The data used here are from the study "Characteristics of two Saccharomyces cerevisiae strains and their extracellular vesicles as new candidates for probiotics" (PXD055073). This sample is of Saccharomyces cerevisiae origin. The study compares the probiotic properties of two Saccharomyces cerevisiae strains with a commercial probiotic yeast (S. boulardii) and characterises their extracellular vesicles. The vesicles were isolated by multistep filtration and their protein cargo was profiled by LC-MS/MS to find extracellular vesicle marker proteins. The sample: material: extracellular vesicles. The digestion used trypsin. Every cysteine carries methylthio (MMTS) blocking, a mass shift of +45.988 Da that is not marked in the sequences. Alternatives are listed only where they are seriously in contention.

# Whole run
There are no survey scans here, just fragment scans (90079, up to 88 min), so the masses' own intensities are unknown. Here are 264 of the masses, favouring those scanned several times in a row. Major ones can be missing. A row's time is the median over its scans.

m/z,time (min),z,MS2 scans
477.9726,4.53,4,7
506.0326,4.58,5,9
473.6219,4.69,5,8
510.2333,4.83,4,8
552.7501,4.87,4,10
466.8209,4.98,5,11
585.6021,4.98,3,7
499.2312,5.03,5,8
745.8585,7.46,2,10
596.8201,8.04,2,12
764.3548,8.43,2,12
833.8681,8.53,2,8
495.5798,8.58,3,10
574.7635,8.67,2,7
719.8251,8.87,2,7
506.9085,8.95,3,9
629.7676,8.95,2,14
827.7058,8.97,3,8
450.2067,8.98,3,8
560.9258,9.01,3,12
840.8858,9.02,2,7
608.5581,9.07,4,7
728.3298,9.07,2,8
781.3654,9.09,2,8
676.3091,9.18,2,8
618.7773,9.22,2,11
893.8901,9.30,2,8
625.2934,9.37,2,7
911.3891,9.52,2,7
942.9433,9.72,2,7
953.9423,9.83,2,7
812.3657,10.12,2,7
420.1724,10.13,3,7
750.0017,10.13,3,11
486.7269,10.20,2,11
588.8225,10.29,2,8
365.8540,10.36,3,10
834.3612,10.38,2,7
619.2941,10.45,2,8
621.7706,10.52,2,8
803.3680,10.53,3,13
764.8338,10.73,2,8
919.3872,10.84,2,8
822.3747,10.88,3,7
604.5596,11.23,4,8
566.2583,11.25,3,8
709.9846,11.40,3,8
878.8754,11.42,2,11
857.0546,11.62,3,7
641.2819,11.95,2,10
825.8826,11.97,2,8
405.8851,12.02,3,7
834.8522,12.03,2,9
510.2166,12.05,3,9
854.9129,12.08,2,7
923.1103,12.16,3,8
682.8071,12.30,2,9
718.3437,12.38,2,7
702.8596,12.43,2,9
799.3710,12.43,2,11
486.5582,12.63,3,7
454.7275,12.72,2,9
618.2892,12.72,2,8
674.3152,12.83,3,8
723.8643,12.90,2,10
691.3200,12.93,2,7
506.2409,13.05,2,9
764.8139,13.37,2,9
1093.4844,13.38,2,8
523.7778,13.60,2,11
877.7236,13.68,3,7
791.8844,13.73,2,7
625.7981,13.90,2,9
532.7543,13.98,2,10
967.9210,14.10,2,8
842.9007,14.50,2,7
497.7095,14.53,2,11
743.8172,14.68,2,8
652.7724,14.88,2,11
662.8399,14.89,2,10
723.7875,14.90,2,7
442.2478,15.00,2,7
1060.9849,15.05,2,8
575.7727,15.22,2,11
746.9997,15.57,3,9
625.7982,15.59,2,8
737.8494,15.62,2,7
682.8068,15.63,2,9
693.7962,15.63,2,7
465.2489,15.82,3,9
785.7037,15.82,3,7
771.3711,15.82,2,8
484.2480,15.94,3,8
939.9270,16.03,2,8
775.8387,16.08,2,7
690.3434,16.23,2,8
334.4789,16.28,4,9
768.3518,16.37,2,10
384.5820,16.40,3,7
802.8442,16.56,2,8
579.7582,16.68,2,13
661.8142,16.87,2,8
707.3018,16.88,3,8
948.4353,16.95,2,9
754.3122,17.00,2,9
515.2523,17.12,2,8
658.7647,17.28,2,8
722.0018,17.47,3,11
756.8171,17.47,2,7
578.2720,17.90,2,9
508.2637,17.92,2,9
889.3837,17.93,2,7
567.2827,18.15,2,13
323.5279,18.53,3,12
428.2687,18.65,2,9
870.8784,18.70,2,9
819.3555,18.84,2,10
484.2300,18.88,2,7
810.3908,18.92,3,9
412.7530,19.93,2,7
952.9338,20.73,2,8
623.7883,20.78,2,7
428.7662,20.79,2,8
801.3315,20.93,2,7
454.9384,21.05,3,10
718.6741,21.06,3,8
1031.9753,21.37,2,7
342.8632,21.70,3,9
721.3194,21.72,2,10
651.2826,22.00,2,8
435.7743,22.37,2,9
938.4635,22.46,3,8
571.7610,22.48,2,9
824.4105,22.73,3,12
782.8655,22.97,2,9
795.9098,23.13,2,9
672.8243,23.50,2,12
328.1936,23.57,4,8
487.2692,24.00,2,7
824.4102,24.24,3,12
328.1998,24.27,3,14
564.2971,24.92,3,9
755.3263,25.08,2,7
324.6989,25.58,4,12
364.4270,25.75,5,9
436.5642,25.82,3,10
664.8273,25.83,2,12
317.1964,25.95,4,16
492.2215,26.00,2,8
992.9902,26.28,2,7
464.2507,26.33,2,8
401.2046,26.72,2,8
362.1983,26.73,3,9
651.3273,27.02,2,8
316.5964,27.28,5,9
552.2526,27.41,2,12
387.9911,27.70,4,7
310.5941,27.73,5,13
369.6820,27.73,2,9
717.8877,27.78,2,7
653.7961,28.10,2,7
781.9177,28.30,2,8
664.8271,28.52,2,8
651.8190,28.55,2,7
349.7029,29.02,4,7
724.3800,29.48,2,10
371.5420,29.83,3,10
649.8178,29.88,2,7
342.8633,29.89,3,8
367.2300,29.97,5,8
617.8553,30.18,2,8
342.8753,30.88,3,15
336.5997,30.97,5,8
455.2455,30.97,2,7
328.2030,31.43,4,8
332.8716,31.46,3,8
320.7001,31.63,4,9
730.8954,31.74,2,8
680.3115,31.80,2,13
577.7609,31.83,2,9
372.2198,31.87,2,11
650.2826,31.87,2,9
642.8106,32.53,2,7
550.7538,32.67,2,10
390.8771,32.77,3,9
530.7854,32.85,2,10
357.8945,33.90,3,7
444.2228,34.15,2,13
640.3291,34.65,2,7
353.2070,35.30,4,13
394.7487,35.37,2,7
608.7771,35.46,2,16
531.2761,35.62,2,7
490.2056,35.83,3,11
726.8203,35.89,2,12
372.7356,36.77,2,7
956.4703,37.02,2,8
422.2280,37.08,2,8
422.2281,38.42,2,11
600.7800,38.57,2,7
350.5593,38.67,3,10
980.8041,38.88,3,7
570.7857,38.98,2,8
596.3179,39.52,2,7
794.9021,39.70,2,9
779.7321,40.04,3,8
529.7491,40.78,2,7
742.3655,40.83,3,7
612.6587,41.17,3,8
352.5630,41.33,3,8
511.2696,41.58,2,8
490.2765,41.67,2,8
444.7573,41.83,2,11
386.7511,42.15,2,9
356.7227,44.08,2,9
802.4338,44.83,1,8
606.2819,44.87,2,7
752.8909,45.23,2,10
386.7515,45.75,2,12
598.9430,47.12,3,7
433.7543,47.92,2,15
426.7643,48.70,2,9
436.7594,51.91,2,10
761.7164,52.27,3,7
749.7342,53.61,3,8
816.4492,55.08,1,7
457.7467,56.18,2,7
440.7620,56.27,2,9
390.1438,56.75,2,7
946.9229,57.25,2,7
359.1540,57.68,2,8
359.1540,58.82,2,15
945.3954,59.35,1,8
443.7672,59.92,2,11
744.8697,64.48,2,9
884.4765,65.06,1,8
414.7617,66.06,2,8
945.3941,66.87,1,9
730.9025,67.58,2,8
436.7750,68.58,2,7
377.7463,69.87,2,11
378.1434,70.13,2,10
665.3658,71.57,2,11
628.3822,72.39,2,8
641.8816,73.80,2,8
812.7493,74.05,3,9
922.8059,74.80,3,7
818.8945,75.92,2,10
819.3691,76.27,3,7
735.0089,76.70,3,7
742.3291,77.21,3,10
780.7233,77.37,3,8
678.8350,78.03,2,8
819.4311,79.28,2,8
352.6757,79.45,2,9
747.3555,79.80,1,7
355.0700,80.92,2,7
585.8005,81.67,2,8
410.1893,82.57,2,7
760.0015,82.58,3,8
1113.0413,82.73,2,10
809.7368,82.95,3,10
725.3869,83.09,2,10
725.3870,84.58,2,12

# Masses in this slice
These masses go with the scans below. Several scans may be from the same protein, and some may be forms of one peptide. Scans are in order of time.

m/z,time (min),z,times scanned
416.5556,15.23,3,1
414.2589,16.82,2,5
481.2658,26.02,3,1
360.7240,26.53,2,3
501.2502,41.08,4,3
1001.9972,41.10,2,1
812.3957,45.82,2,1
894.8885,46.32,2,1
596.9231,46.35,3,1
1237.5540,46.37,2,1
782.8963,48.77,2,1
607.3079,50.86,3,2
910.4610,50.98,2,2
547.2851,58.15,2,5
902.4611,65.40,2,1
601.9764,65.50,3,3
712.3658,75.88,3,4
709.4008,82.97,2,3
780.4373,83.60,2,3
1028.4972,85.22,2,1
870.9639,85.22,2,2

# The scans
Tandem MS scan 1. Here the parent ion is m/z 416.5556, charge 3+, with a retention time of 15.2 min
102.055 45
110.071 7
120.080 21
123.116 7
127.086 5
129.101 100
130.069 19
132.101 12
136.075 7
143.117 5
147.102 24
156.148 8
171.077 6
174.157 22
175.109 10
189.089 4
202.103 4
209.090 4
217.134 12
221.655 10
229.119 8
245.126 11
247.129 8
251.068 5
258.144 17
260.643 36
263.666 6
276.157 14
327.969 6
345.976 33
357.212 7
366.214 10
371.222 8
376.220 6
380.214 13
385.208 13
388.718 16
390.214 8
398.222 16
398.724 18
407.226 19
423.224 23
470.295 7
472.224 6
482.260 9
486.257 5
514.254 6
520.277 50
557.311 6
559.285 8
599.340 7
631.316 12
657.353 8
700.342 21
Putative IDs:
1. LKEVEEPFEK (99%)
From: Adenylosuccinate lyase (ADE13, Q05911)
Matched peaks:
  276.157 y2
  423.224 y3
  520.277 y4
  260.643 y4++
  371.222 b3
  470.295 b4
  599.340 b5
  129.101 y1-H2O
  258.144 y2-H2O
  130.069 y2-NH3++
  631.316 y5-H2O
  559.285 y9-NH3++
  357.212 internal-KEV
  486.257 internal-KEVE
  102.055 imm. E
  120.080 imm. F

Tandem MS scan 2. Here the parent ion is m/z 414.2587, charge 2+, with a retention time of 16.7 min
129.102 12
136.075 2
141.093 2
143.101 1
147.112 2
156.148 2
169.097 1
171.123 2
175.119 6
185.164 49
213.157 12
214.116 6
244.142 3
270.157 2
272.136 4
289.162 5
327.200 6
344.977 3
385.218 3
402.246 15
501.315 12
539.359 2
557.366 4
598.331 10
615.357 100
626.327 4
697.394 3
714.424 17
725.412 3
Putative IDs:
1. LVNVINR (99%)
From: Adenylosuccinate lyase (ADE13, Q05911)
Matched peaks:
  175.119 y1
  289.162 y2
  402.246 y3
  501.315 y4
  615.357 y5
  714.424 y6
  213.157 b2
  327.200 b3
  539.359 b5
  272.136 y2-NH3
  385.218 y3-NH3
  598.331 y5-NH3
  697.394 y6-NH3
  185.164 a2

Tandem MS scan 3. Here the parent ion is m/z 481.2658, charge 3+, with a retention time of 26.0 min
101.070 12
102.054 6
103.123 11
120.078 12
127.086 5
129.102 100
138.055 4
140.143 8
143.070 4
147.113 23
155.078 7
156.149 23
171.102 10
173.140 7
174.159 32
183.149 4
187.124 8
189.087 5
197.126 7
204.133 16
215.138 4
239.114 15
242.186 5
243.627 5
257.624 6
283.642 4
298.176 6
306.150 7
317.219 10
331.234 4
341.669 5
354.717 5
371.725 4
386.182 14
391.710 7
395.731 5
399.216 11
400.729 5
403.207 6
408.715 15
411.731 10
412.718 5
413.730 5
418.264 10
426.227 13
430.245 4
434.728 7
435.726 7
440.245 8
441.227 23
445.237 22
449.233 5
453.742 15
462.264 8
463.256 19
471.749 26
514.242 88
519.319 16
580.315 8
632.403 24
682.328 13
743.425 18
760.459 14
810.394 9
Putative IDs:
1. THFQPAQLTTLGK (99%)
From: Adenylosuccinate lyase (ADE13, Q05911)
Matched peaks:
  147.113 y1
  204.133 y2
  317.219 y3
  418.264 y4
  519.319 y5
  632.403 y6
  760.459 y7
  239.114 b2
  386.182 b3
  514.242 b4
  257.624 b4++
  306.150 b5++
  682.328 b6
  341.669 b6++
  810.394 b7
  129.102 y1-H2O
  743.425 y7-NH3
  371.725 y7-H2O++
  101.070 imm. Q
  120.078 imm. F

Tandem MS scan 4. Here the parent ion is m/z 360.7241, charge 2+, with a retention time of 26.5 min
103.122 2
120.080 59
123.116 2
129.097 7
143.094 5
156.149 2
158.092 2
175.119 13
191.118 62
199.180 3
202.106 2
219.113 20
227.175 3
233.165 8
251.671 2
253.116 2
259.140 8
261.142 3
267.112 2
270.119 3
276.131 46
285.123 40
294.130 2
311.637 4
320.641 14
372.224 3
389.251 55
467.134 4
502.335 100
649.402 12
Putative IDs:
1. AFGGLKK (65%)
From: Cytochrome c isoform 1 (CYC1, P00044), if the peptide is right
Matched peaks:
  502.335 y5
  251.671 y5++
  649.402 y6
  219.113 b2
  276.131 b3
  191.118 a2
  120.080 imm. F

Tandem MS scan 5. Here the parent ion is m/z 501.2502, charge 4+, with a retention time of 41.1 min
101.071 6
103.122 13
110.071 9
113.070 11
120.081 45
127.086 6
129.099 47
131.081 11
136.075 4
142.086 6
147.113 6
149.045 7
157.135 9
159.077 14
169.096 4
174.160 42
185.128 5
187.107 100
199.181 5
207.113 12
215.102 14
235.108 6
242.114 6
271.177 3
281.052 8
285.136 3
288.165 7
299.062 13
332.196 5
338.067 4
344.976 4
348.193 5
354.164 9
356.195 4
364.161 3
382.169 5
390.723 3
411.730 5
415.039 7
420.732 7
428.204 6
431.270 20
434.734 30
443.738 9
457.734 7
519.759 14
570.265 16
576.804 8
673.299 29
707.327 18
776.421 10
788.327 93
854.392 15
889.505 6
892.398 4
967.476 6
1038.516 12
Putative IDs:
1. GTTGTQASFLALFHGNHDK (90%)
From: Adenylosuccinate lyase (ADE13, Q05911)
Matched peaks:
  147.113 y1
  570.265 y5
  707.327 y6
  354.164 y6++
  854.392 y7
  967.476 y8
  1038.516 y9
  519.759 y9++
  159.077 b2
  382.169 y3-NH3
  242.114 b3-H2O
  131.081 a2
  332.196 internal-FLA
  348.193 internal-SFL
  101.071 imm. Q
  110.071 imm. H
  120.081 imm. F

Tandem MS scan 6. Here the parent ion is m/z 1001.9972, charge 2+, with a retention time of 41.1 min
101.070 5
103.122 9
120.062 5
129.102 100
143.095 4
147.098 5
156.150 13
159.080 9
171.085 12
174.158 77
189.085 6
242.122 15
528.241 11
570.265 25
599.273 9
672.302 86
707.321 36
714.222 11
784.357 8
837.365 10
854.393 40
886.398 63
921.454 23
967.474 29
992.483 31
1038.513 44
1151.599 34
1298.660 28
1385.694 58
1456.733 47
Putative IDs:
1. GTTGTQASFLALFHGNHDK selected as M+1 (99%)
From: Adenylosuccinate lyase (ADE13, Q05911)
Matched peaks:
  570.265 y5
  707.321 y6
  854.393 y7
  967.474 y8
  1038.513 y9
  1151.599 y10
  1298.660 y11
  1385.694 y12
  1456.733 y13
  129.102 y1-H2O
  837.365 y7-NH3
  528.241 b6-H2O
  599.273 b7-H2O
  992.483 precursor-H2O++
  101.070 imm. Q

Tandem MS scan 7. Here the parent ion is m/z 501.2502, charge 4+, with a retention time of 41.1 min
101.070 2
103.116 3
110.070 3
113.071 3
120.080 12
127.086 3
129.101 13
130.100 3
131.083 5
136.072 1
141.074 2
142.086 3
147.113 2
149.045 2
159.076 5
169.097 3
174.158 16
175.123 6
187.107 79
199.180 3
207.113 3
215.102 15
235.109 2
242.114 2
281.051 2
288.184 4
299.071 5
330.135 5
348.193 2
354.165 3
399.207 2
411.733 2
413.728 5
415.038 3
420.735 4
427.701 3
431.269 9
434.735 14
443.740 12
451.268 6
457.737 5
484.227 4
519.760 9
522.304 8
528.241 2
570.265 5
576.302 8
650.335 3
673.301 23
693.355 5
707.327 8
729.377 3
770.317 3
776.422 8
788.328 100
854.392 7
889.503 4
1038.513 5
The same precursor as scan 5 and at about the same time. The peaks in common include that scan's b2, y1, y5, y6, y6++, y7, y9 and y9++.
Putative IDs:
1. GTTGTQASFLALFHGNHDK (90%)
From: Adenylosuccinate lyase (ADE13, Q05911)
Matched peaks:
  147.113 y1
  570.265 y5
  707.327 y6
  354.165 y6++
  854.392 y7
  427.701 y7++
  1038.513 y9
  519.760 y9++
  576.302 y10++
  693.355 y12++
  159.076 b2
  129.101 y1-H2O
  242.114 b3-H2O
  528.241 b6-H2O
  131.083 a2
  101.070 imm. Q
  110.070 imm. H
  120.080 imm. F

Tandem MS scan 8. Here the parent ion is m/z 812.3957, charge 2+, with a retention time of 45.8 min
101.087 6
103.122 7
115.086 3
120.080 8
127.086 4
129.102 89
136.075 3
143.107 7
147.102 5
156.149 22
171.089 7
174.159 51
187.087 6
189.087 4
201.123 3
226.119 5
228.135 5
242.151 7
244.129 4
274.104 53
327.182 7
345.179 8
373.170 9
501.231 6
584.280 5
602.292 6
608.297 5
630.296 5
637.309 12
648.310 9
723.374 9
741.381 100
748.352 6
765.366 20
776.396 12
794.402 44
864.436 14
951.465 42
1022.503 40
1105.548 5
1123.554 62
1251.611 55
Putative IDs:
1. SDAVQTASVQWFER (99%)
From: Adenylosuccinate lyase (ADE13, Q05911)
Matched peaks:
  637.309 y4
  765.366 y5
  864.436 y6
  951.465 y7
  1022.503 y8
  1123.554 y9
  1251.611 y10
  274.104 b3
  373.170 b4
  501.231 b5
  1105.548 y9-H2O
  345.179 a4
  228.135 internal-VQ
  120.080 imm. F

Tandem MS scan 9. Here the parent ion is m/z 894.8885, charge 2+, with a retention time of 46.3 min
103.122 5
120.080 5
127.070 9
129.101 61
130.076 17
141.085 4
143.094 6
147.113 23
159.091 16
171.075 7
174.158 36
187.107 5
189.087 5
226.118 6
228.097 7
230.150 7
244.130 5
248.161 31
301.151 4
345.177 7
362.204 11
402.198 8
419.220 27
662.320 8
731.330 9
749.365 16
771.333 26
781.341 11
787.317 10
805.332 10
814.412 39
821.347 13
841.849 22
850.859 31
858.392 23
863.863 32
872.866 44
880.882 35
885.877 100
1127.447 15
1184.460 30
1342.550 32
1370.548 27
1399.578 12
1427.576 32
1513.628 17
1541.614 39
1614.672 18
Putative IDs:
1. CASAGTQCLISGWGNTK (45%)
From: Serine protease 1 (PRSS1, P00760, Bos taurus), a common contaminant, if the peptide is right
Matched peaks:
  147.113 y1
  248.161 y2
  362.204 y3
  419.220 y4
  662.320 y6
  749.365 y7
  1127.447 b11
  1184.460 b12
  1370.548 b13
  1427.576 b14
  1541.614 b15
  129.101 y1-H2O
  230.150 y2-H2O
  345.177 y3-NH3
  402.198 y4-NH3
  1342.550 a13
  885.877 precursor-H2O++
  159.091 imm. W

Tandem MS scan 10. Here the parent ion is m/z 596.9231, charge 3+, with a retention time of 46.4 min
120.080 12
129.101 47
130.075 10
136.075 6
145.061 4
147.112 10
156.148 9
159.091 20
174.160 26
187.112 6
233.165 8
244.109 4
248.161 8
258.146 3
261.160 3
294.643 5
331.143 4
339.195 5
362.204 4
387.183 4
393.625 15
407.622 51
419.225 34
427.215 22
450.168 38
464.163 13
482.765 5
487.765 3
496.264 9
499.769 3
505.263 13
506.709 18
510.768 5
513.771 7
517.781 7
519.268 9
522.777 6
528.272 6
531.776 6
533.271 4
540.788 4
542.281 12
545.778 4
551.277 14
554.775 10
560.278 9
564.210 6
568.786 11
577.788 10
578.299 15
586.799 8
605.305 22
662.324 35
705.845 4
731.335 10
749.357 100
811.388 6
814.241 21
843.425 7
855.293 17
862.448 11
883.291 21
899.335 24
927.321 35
Putative IDs:
1. CASAGTQCLISGWGNTK (99%)
From: Serine protease 1 (PRSS1, P00760, Bos taurus), a common contaminant
Matched peaks:
  147.112 y1
  248.161 y2
  362.204 y3
  419.225 y4
  605.305 y5
  662.324 y6
  749.357 y7
  862.448 y8
  814.241 b8
  927.321 b9
  129.101 y1-H2O
  294.643 y5-NH3++
  258.146 internal-ISG
  331.143 internal-SGW
  159.091 imm. W

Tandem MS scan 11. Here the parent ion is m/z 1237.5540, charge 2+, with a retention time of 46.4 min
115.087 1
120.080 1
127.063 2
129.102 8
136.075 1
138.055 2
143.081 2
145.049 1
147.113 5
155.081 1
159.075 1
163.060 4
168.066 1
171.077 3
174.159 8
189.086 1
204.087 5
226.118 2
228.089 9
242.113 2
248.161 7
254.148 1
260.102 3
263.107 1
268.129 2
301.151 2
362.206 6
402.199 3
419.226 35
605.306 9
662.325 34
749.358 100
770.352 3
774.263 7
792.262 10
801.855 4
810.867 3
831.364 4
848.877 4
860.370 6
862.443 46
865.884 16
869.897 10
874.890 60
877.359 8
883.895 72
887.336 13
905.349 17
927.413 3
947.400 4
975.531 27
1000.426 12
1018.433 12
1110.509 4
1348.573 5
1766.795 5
Relative to scan 10, this peptide measures about 685.35 Da heavier. Shared peaks include scan 10's y1, y2, y3, y4, y5, y6, y7 and y8.
Putative IDs:
1. SISLPTSCASAGTQCLISGWGNTK (90%)
From: Serine protease 1 (PRSS1, P00760, Bos taurus), a common contaminant
Matched peaks:
  147.113 y1
  248.161 y2
  362.206 y3
  419.226 y4
  605.306 y5
  662.325 y6
  749.358 y7
  862.443 y8
  975.531 y9
  129.102 y1-H2O
  402.199 y4-NH3
  159.075 internal-AS
  171.077 internal-TS-H2O
  189.086 internal-TS

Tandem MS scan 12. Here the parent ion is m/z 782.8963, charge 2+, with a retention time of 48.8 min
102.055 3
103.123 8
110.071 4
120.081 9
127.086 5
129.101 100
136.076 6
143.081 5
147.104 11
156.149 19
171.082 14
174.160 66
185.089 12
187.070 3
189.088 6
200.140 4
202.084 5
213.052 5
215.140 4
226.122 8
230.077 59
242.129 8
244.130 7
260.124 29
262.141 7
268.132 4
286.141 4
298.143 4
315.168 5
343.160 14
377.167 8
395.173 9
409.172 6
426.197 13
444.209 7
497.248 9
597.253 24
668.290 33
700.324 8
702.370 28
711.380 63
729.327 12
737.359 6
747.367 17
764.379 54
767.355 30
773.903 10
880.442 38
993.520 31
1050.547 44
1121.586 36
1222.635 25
Putative IDs:
1. DNLTAGIIVAGYDDK (99%)
From: Proteasome subunit beta type-1 (PRE3, P38624)
Matched peaks:
  262.141 y2
  377.167 y3
  597.253 y5
  668.290 y6
  767.355 y7
  880.442 y8
  993.520 y9
  1050.547 y10
  1121.586 y11
  1222.635 y12
  230.077 b2
  343.160 b3
  444.209 b4
  129.101 y1-H2O
  244.130 y2-H2O
  213.052 b2-NH3
  426.197 b4-H2O
  202.084 a2
  315.168 a3
  215.140 internal-LT
  136.076 imm. Y

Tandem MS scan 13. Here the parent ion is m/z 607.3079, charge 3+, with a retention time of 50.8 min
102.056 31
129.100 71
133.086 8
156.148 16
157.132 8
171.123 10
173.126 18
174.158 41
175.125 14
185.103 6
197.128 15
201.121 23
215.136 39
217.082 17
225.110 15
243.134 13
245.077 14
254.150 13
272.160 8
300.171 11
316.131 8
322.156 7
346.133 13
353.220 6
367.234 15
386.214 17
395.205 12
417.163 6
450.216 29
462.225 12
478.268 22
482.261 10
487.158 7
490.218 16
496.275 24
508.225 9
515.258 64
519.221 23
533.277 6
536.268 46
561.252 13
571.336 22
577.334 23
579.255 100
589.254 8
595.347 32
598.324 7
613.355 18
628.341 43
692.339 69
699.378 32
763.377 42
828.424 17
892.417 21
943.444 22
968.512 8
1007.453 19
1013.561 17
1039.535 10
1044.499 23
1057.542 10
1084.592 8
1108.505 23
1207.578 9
Putative IDs:
1. ELGLTVVTDEAIEQM(+15.99)R (99%)
From: Adenylosuccinate lyase (ADE13, Q05911)
Matched peaks:
  322.156 y2
  450.216 y3
  579.255 y4
  692.339 y5
  763.377 y6
  892.417 y7
  1007.453 y8
  1108.505 y9
  1207.578 y10
  243.134 b2
  613.355 b6
  1057.542 b10
  386.214 y3-CH4SO
  515.258 y4-CH4SO
  561.252 y4-H2O
  628.341 y5-CH4SO
  699.378 y6-CH4SO
  828.424 y7-CH4SO
  943.444 y8-CH4SO
  1044.499 y9-CH4SO
  496.275 b5-H2O
  595.347 b6-H2O
  1039.535 b10-H2O
  102.056 a1
  215.136 a2
  272.160 a3
  417.163 internal-TDEA

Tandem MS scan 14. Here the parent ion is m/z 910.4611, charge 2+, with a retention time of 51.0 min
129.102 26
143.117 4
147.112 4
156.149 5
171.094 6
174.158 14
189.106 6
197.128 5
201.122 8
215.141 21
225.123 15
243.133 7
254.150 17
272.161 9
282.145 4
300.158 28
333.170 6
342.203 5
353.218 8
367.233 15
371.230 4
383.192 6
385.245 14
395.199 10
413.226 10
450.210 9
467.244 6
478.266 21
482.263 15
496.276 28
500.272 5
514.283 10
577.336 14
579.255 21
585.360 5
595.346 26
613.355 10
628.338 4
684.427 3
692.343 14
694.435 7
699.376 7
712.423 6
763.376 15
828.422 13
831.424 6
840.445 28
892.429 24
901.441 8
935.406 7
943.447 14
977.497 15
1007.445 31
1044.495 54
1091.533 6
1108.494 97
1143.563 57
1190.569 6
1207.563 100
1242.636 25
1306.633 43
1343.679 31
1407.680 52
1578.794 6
The same neutral mass as scan 13, at another charge and at about the same time. Shared peaks include scan 13's b6, y3, y4, y5, y6, y8, y9 and y10.
Putative IDs:
1. ELGLTVVTDEAIEQM(+15.99)R (99%)
From: Adenylosuccinate lyase (ADE13, Q05911)
Matched peaks:
  450.210 y3
  579.255 y4
  692.343 y5
  763.376 y6
  1007.445 y8
  1108.494 y9
  1207.563 y10
  1306.633 y11
  1407.680 y12
  243.133 b2
  300.158 b3
  514.283 b5
  613.355 b6
  712.423 b7
  628.338 y5-CH4SO
  699.376 y6-CH4SO
  828.422 y7-CH4SO
  943.447 y8-CH4SO
  1044.495 y9-CH4SO
  1143.563 y10-CH4SO
  1242.636 y11-CH4SO
  1343.679 y12-CH4SO
  225.123 b2-H2O
  282.145 b3-H2O
  496.276 b5-H2O
  595.346 b6-H2O
  215.141 a2
  272.161 a3
  585.360 a6
  684.427 a7
  201.122 internal-TV
  371.230 internal-GLTV
  385.245 internal-LGLT

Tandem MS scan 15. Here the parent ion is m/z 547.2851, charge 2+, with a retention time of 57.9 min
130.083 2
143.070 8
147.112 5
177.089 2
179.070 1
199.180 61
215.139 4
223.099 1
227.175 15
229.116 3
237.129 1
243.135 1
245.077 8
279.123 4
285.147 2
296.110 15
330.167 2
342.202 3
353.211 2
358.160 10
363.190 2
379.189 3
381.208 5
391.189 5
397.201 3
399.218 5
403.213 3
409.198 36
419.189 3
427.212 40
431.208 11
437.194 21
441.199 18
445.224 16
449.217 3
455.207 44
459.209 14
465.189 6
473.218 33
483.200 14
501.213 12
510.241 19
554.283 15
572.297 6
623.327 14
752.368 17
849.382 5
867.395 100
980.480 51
Putative IDs:
1. ILDELTLCK (99%)
Matched peaks:
  147.112 y1
  296.110 y2
  409.198 y3
  510.241 y4
  623.327 y5
  752.368 y6
  867.395 y7
  980.480 y8
  227.175 b2
  342.202 b3
  849.382 y7-H2O
  199.180 a2
  215.139 internal-LT
  229.116 internal-LD
  243.135 internal-EL
  245.077 internal-DE
  358.160 internal-LDE
  459.209 internal-DELT

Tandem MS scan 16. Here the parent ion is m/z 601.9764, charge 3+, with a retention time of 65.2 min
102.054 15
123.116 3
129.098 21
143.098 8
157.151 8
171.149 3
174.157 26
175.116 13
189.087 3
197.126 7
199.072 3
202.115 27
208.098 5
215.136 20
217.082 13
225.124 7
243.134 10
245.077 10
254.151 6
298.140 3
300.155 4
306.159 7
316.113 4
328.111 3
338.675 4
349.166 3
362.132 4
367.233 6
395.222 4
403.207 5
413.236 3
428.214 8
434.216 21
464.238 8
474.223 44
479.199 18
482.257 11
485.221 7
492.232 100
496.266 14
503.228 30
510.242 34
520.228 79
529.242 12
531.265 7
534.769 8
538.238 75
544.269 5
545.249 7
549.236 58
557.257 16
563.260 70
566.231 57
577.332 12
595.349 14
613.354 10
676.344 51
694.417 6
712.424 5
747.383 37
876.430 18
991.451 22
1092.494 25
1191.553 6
Compared with scan 13, this peptide measures about 15.99 Da lighter. The peaks in common include scan 13's b2 and b6. Moved by the same mass: that scan's y2 to 306.159, y3 to 434.216, y4 to 563.260, y5 to 676.344, y6 to 747.383.
Putative IDs:
1. ELGLTVVTDEAIEQMR (99%)
From: Adenylosuccinate lyase (ADE13, Q05911)
Matched peaks:
  175.116 y1
  306.159 y2
  434.216 y3
  563.260 y4
  676.344 y5
  338.675 y5++
  747.383 y6
  876.430 y7
  991.451 y8
  1092.494 y9
  243.134 b2
  300.155 b3
  413.236 b4
  613.354 b6
  712.424 b7
  545.249 y4-H2O
  538.238 y9-NH3++
  225.124 b2-H2O
  595.349 b6-H2O
  694.417 b7-H2O
  102.054 a1
  215.136 a2
  316.113 internal-DEA

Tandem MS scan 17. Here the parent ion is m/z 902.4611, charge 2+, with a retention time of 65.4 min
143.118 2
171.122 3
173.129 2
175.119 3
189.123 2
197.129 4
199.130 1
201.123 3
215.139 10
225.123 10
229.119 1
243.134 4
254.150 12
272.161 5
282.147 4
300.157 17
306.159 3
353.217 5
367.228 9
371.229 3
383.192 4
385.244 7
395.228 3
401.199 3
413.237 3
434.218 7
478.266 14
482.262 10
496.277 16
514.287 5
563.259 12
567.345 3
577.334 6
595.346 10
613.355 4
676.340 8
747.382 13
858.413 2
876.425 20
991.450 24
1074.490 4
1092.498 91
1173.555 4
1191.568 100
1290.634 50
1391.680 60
Same neutral mass as scan 16, in a different charge state and at about the same time. Shared peaks include that scan's y2, y3, y4, y5, y6, y7, y8 and y9.
Putative IDs:
1. ELGLTVVTDEAIEQMR (99%)
From: Adenylosuccinate lyase (ADE13, Q05911)
Matched peaks:
  175.119 y1
  306.159 y2
  434.218 y3
  563.259 y4
  676.340 y5
  747.382 y6
  876.425 y7
  991.450 y8
  1092.498 y9
  1191.568 y10
  1290.634 y11
  1391.680 y12
  243.134 b2
  300.157 b3
  413.237 b4
  514.287 b5
  613.355 b6
  858.413 y7-H2O
  1074.490 y9-H2O
  1173.555 y10-H2O
  225.123 b2-H2O
  282.147 b3-H2O
  395.228 b4-H2O
  496.277 b5-H2O
  595.346 b6-H2O
  215.139 a2
  272.161 a3
  385.244 a4
  173.129 internal-TV-CO
  201.123 internal-TV
  371.229 internal-GLTV

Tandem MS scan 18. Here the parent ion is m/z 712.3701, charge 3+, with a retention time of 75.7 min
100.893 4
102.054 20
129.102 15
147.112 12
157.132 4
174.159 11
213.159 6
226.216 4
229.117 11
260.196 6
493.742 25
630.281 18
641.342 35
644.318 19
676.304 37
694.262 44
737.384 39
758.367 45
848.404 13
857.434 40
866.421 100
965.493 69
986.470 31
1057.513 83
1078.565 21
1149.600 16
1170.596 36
Putative IDs:
1. KSDLEANVEALVEESNFLK (99%)
Matched peaks:
  147.112 y1
  260.196 y2
  737.384 y6
  866.421 y7
  965.493 y8
  1078.565 y9
  1149.600 y10
  644.318 b6
  758.367 b7
  857.434 b8
  986.470 b9
  493.742 b9++
  1057.513 b10
  1170.596 b11
  129.102 y1-H2O
  848.404 y7-H2O
  213.159 internal-LV
  229.117 internal-DL
  102.054 imm. E

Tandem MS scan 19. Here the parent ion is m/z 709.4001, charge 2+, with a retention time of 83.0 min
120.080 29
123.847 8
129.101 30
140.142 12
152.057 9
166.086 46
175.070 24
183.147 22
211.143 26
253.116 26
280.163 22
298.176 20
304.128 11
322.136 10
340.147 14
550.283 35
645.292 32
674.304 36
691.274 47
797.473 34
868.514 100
Putative IDs:
1. KIDIDVLAPLSSF (90%)
From: Adenylosuccinate lyase (ADE13, Q05911)
Matched peaks:
  166.086 y1
  253.116 y2
  340.147 y3
  550.283 y5
  797.473 b7
  868.514 b8
  322.136 y3-H2O
  175.070 internal-SS
  183.147 internal-PL-CO
  211.143 internal-PL
  280.163 internal-PLS-H2O
  298.176 internal-PLS
  120.080 imm. F

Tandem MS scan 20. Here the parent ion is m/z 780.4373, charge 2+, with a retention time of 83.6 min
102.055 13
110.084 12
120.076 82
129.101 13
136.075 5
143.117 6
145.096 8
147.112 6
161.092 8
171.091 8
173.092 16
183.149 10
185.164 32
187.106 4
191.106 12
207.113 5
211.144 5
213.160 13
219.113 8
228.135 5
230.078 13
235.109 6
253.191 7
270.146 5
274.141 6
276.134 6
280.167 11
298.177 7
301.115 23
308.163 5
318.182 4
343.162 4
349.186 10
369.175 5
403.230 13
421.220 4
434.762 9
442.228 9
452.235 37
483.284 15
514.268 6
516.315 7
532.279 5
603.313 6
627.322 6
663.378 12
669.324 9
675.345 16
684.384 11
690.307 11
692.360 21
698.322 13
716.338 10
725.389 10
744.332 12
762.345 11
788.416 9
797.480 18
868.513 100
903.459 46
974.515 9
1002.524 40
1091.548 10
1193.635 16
Against scan 19, the neutral mass is about 142.07 Da heavier. Recurring here: that scan's b7 and b8. Moved by the same mass: that scan's y1 to 308.163 (y3 here), y5 to 692.360 (y7 here).
Putative IDs:
1. KIDIDVLAPLSSFAA (80%)
From: Adenylosuccinate lyase (ADE13, Q05911), if the peptide is right
Matched peaks:
  161.092 y2
  308.163 y3
  692.360 y7
  684.384 b6
  797.480 b7
  868.513 b8
  434.762 b8++
  483.284 b9++
  280.167 internal-PLS-H2O
  298.177 internal-PLS
  532.279 internal-PLSSF
  603.313 internal-PLSSFA

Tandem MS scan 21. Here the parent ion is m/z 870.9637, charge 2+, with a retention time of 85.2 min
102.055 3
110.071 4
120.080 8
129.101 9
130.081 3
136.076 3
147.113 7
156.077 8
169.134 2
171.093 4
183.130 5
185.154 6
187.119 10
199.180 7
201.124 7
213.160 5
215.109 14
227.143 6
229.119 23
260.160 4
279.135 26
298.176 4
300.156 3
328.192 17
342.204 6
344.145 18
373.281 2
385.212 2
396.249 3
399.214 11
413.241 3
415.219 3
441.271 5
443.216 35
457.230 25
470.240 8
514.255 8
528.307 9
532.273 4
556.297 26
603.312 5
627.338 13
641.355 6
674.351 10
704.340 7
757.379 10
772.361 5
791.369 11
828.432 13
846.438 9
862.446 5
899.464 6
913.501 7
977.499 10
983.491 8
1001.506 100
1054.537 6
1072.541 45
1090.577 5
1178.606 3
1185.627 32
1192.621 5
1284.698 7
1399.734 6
Putative IDs:
1. IDIDVLAPLSSFAATAH (99%)
From: Adenylosuccinate lyase (ADE13, Q05911)
Matched peaks:
  156.077 y1
  470.240 y5
  704.340 y7
  791.369 y8
  1001.506 y10
  1072.541 y11
  1185.627 y12
  1284.698 y13
  1399.734 y14
  229.119 b2
  342.204 b3
  457.230 b4
  556.297 b5
  983.491 y10-H2O
  1054.537 y11-H2O
  201.124 a2
  528.307 a5
  862.446 precursor-NH3++
  213.160 internal-VL
  298.176 internal-PLS
  344.145 internal-DID
  385.212 internal-PLSS
  441.271 internal-IDVL
  443.216 internal-DIDV
  532.273 internal-PLSSF
  603.312 internal-PLSSFA
  110.071 imm. H
  120.080 imm. F

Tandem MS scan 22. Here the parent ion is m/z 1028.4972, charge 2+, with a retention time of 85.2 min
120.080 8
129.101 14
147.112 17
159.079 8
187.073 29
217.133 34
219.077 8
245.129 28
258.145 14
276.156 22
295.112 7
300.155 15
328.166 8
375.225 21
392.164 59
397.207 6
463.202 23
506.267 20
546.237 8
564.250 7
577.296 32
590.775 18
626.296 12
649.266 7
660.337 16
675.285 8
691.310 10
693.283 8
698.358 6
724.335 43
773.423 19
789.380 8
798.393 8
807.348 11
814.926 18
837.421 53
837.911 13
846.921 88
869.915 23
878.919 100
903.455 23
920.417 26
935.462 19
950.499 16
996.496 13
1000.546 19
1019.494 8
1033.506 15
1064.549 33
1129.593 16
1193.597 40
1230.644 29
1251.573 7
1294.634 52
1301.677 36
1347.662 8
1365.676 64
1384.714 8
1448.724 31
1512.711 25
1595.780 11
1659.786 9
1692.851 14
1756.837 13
Putative IDs:
1. GELPFM(+15.99)ATENIIM(+15.99)AMVEK (99%)
From: Adenylosuccinate lyase (ADE13, Q05911)
Matched peaks:
  147.112 y1
  276.156 y2
  375.225 y3
  506.267 y4
  577.296 y5
  724.335 y6
  837.421 y7
  950.499 y8
  1064.549 y9
  1193.597 y10
  1294.634 y11
  1365.676 y12
  1512.711 y13
  1659.786 y14
  1756.837 y15
  878.919 y15++
  935.462 y16++
  187.073 b2
  300.155 b3
  397.207 b4
  691.310 b6
  129.101 y1-H2O
  258.145 y2-H2O
  660.337 y6-CH4SO
  773.423 y7-CH4SO
  1000.546 y9-CH4SO
  1129.593 y10-CH4SO
  1230.644 y11-CH4SO
  1301.677 y12-CH4SO
  1347.662 y12-H2O
  1595.780 y14-CH4SO
  846.921 y15-CH4SO++
  869.915 y15-H2O++
  159.079 a2
  996.496 precursor-CH4SO++
  1019.494 precursor-H2O++
  217.133 internal-PF-CO
  245.129 internal-PF
  295.112 internal-FM(+15.99)
  392.164 internal-PFM(+15.99)
  463.202 internal-PFM(+15.99)A
  564.250 internal-PFM(+15.99)AT
  120.080 imm. F

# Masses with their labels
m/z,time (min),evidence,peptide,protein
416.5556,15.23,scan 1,LKEVEEPFEK,ADE13
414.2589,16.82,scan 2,LVNVINR,ADE13
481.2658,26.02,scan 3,THFQPAQLTTLGK,ADE13
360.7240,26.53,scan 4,AFGGLKK (uncertain),"CYC1, if the peptide is right"
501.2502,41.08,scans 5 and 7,GTTGTQASFLALFHGNHDK,ADE13
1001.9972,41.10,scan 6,GTTGTQASFLALFHGNHDK selected as M+1,ADE13
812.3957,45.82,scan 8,SDAVQTASVQWFER,ADE13
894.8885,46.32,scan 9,CASAGTQCLISGWGNTK (only a guess),"PRSS1 of Bos taurus, a contaminant, if the peptide is right"
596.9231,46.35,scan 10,CASAGTQCLISGWGNTK,"PRSS1 of Bos taurus, a contaminant"
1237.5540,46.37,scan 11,SISLPTSCASAGTQCLISGWGNTK,"PRSS1 of Bos taurus, a contaminant"
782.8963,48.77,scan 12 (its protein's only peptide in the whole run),DNLTAGIIVAGYDDK,PRE3 (rests on one peptide)
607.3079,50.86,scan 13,ELGLTVVTDEAIEQM(+15.99)R,ADE13
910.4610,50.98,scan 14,ELGLTVVTDEAIEQM(+15.99)R,ADE13
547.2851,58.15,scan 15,ILDELTLCK,-
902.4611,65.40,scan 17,ELGLTVVTDEAIEQMR,ADE13
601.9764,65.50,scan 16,ELGLTVVTDEAIEQMR,ADE13
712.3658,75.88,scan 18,KSDLEANVEALVEESNFLK,-
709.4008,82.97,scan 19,KIDIDVLAPLSSF,ADE13
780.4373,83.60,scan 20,KIDIDVLAPLSSFAA (uncertain),"ADE13, if the peptide is right"
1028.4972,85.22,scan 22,GELPFM(+15.99)ATENIIM(+15.99)AMVEK,ADE13
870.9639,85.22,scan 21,IDIDVLAPLSSFAATAH,ADE13

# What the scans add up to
- Scans 1, 2, 3, 5, 6, 7, 8, 13, 14, 16, 17, 19, 21 and 22: 9 peptides of Adenylosuccinate lyase (ADE13, Q05911). These scans cover residues 46-61, 132-138, 155-167, 197-215, 243-260, 272-281, 313-326 and 372-389 of its 482 residues. Scan 20 may belong here too.
- Scans 10 and 11: 2 peptides of Serine protease 1 (PRSS1, P00760, Bos taurus), a common contaminant. These scans cover residues 125-148 of its 246 residues. Scan 9 may belong here too.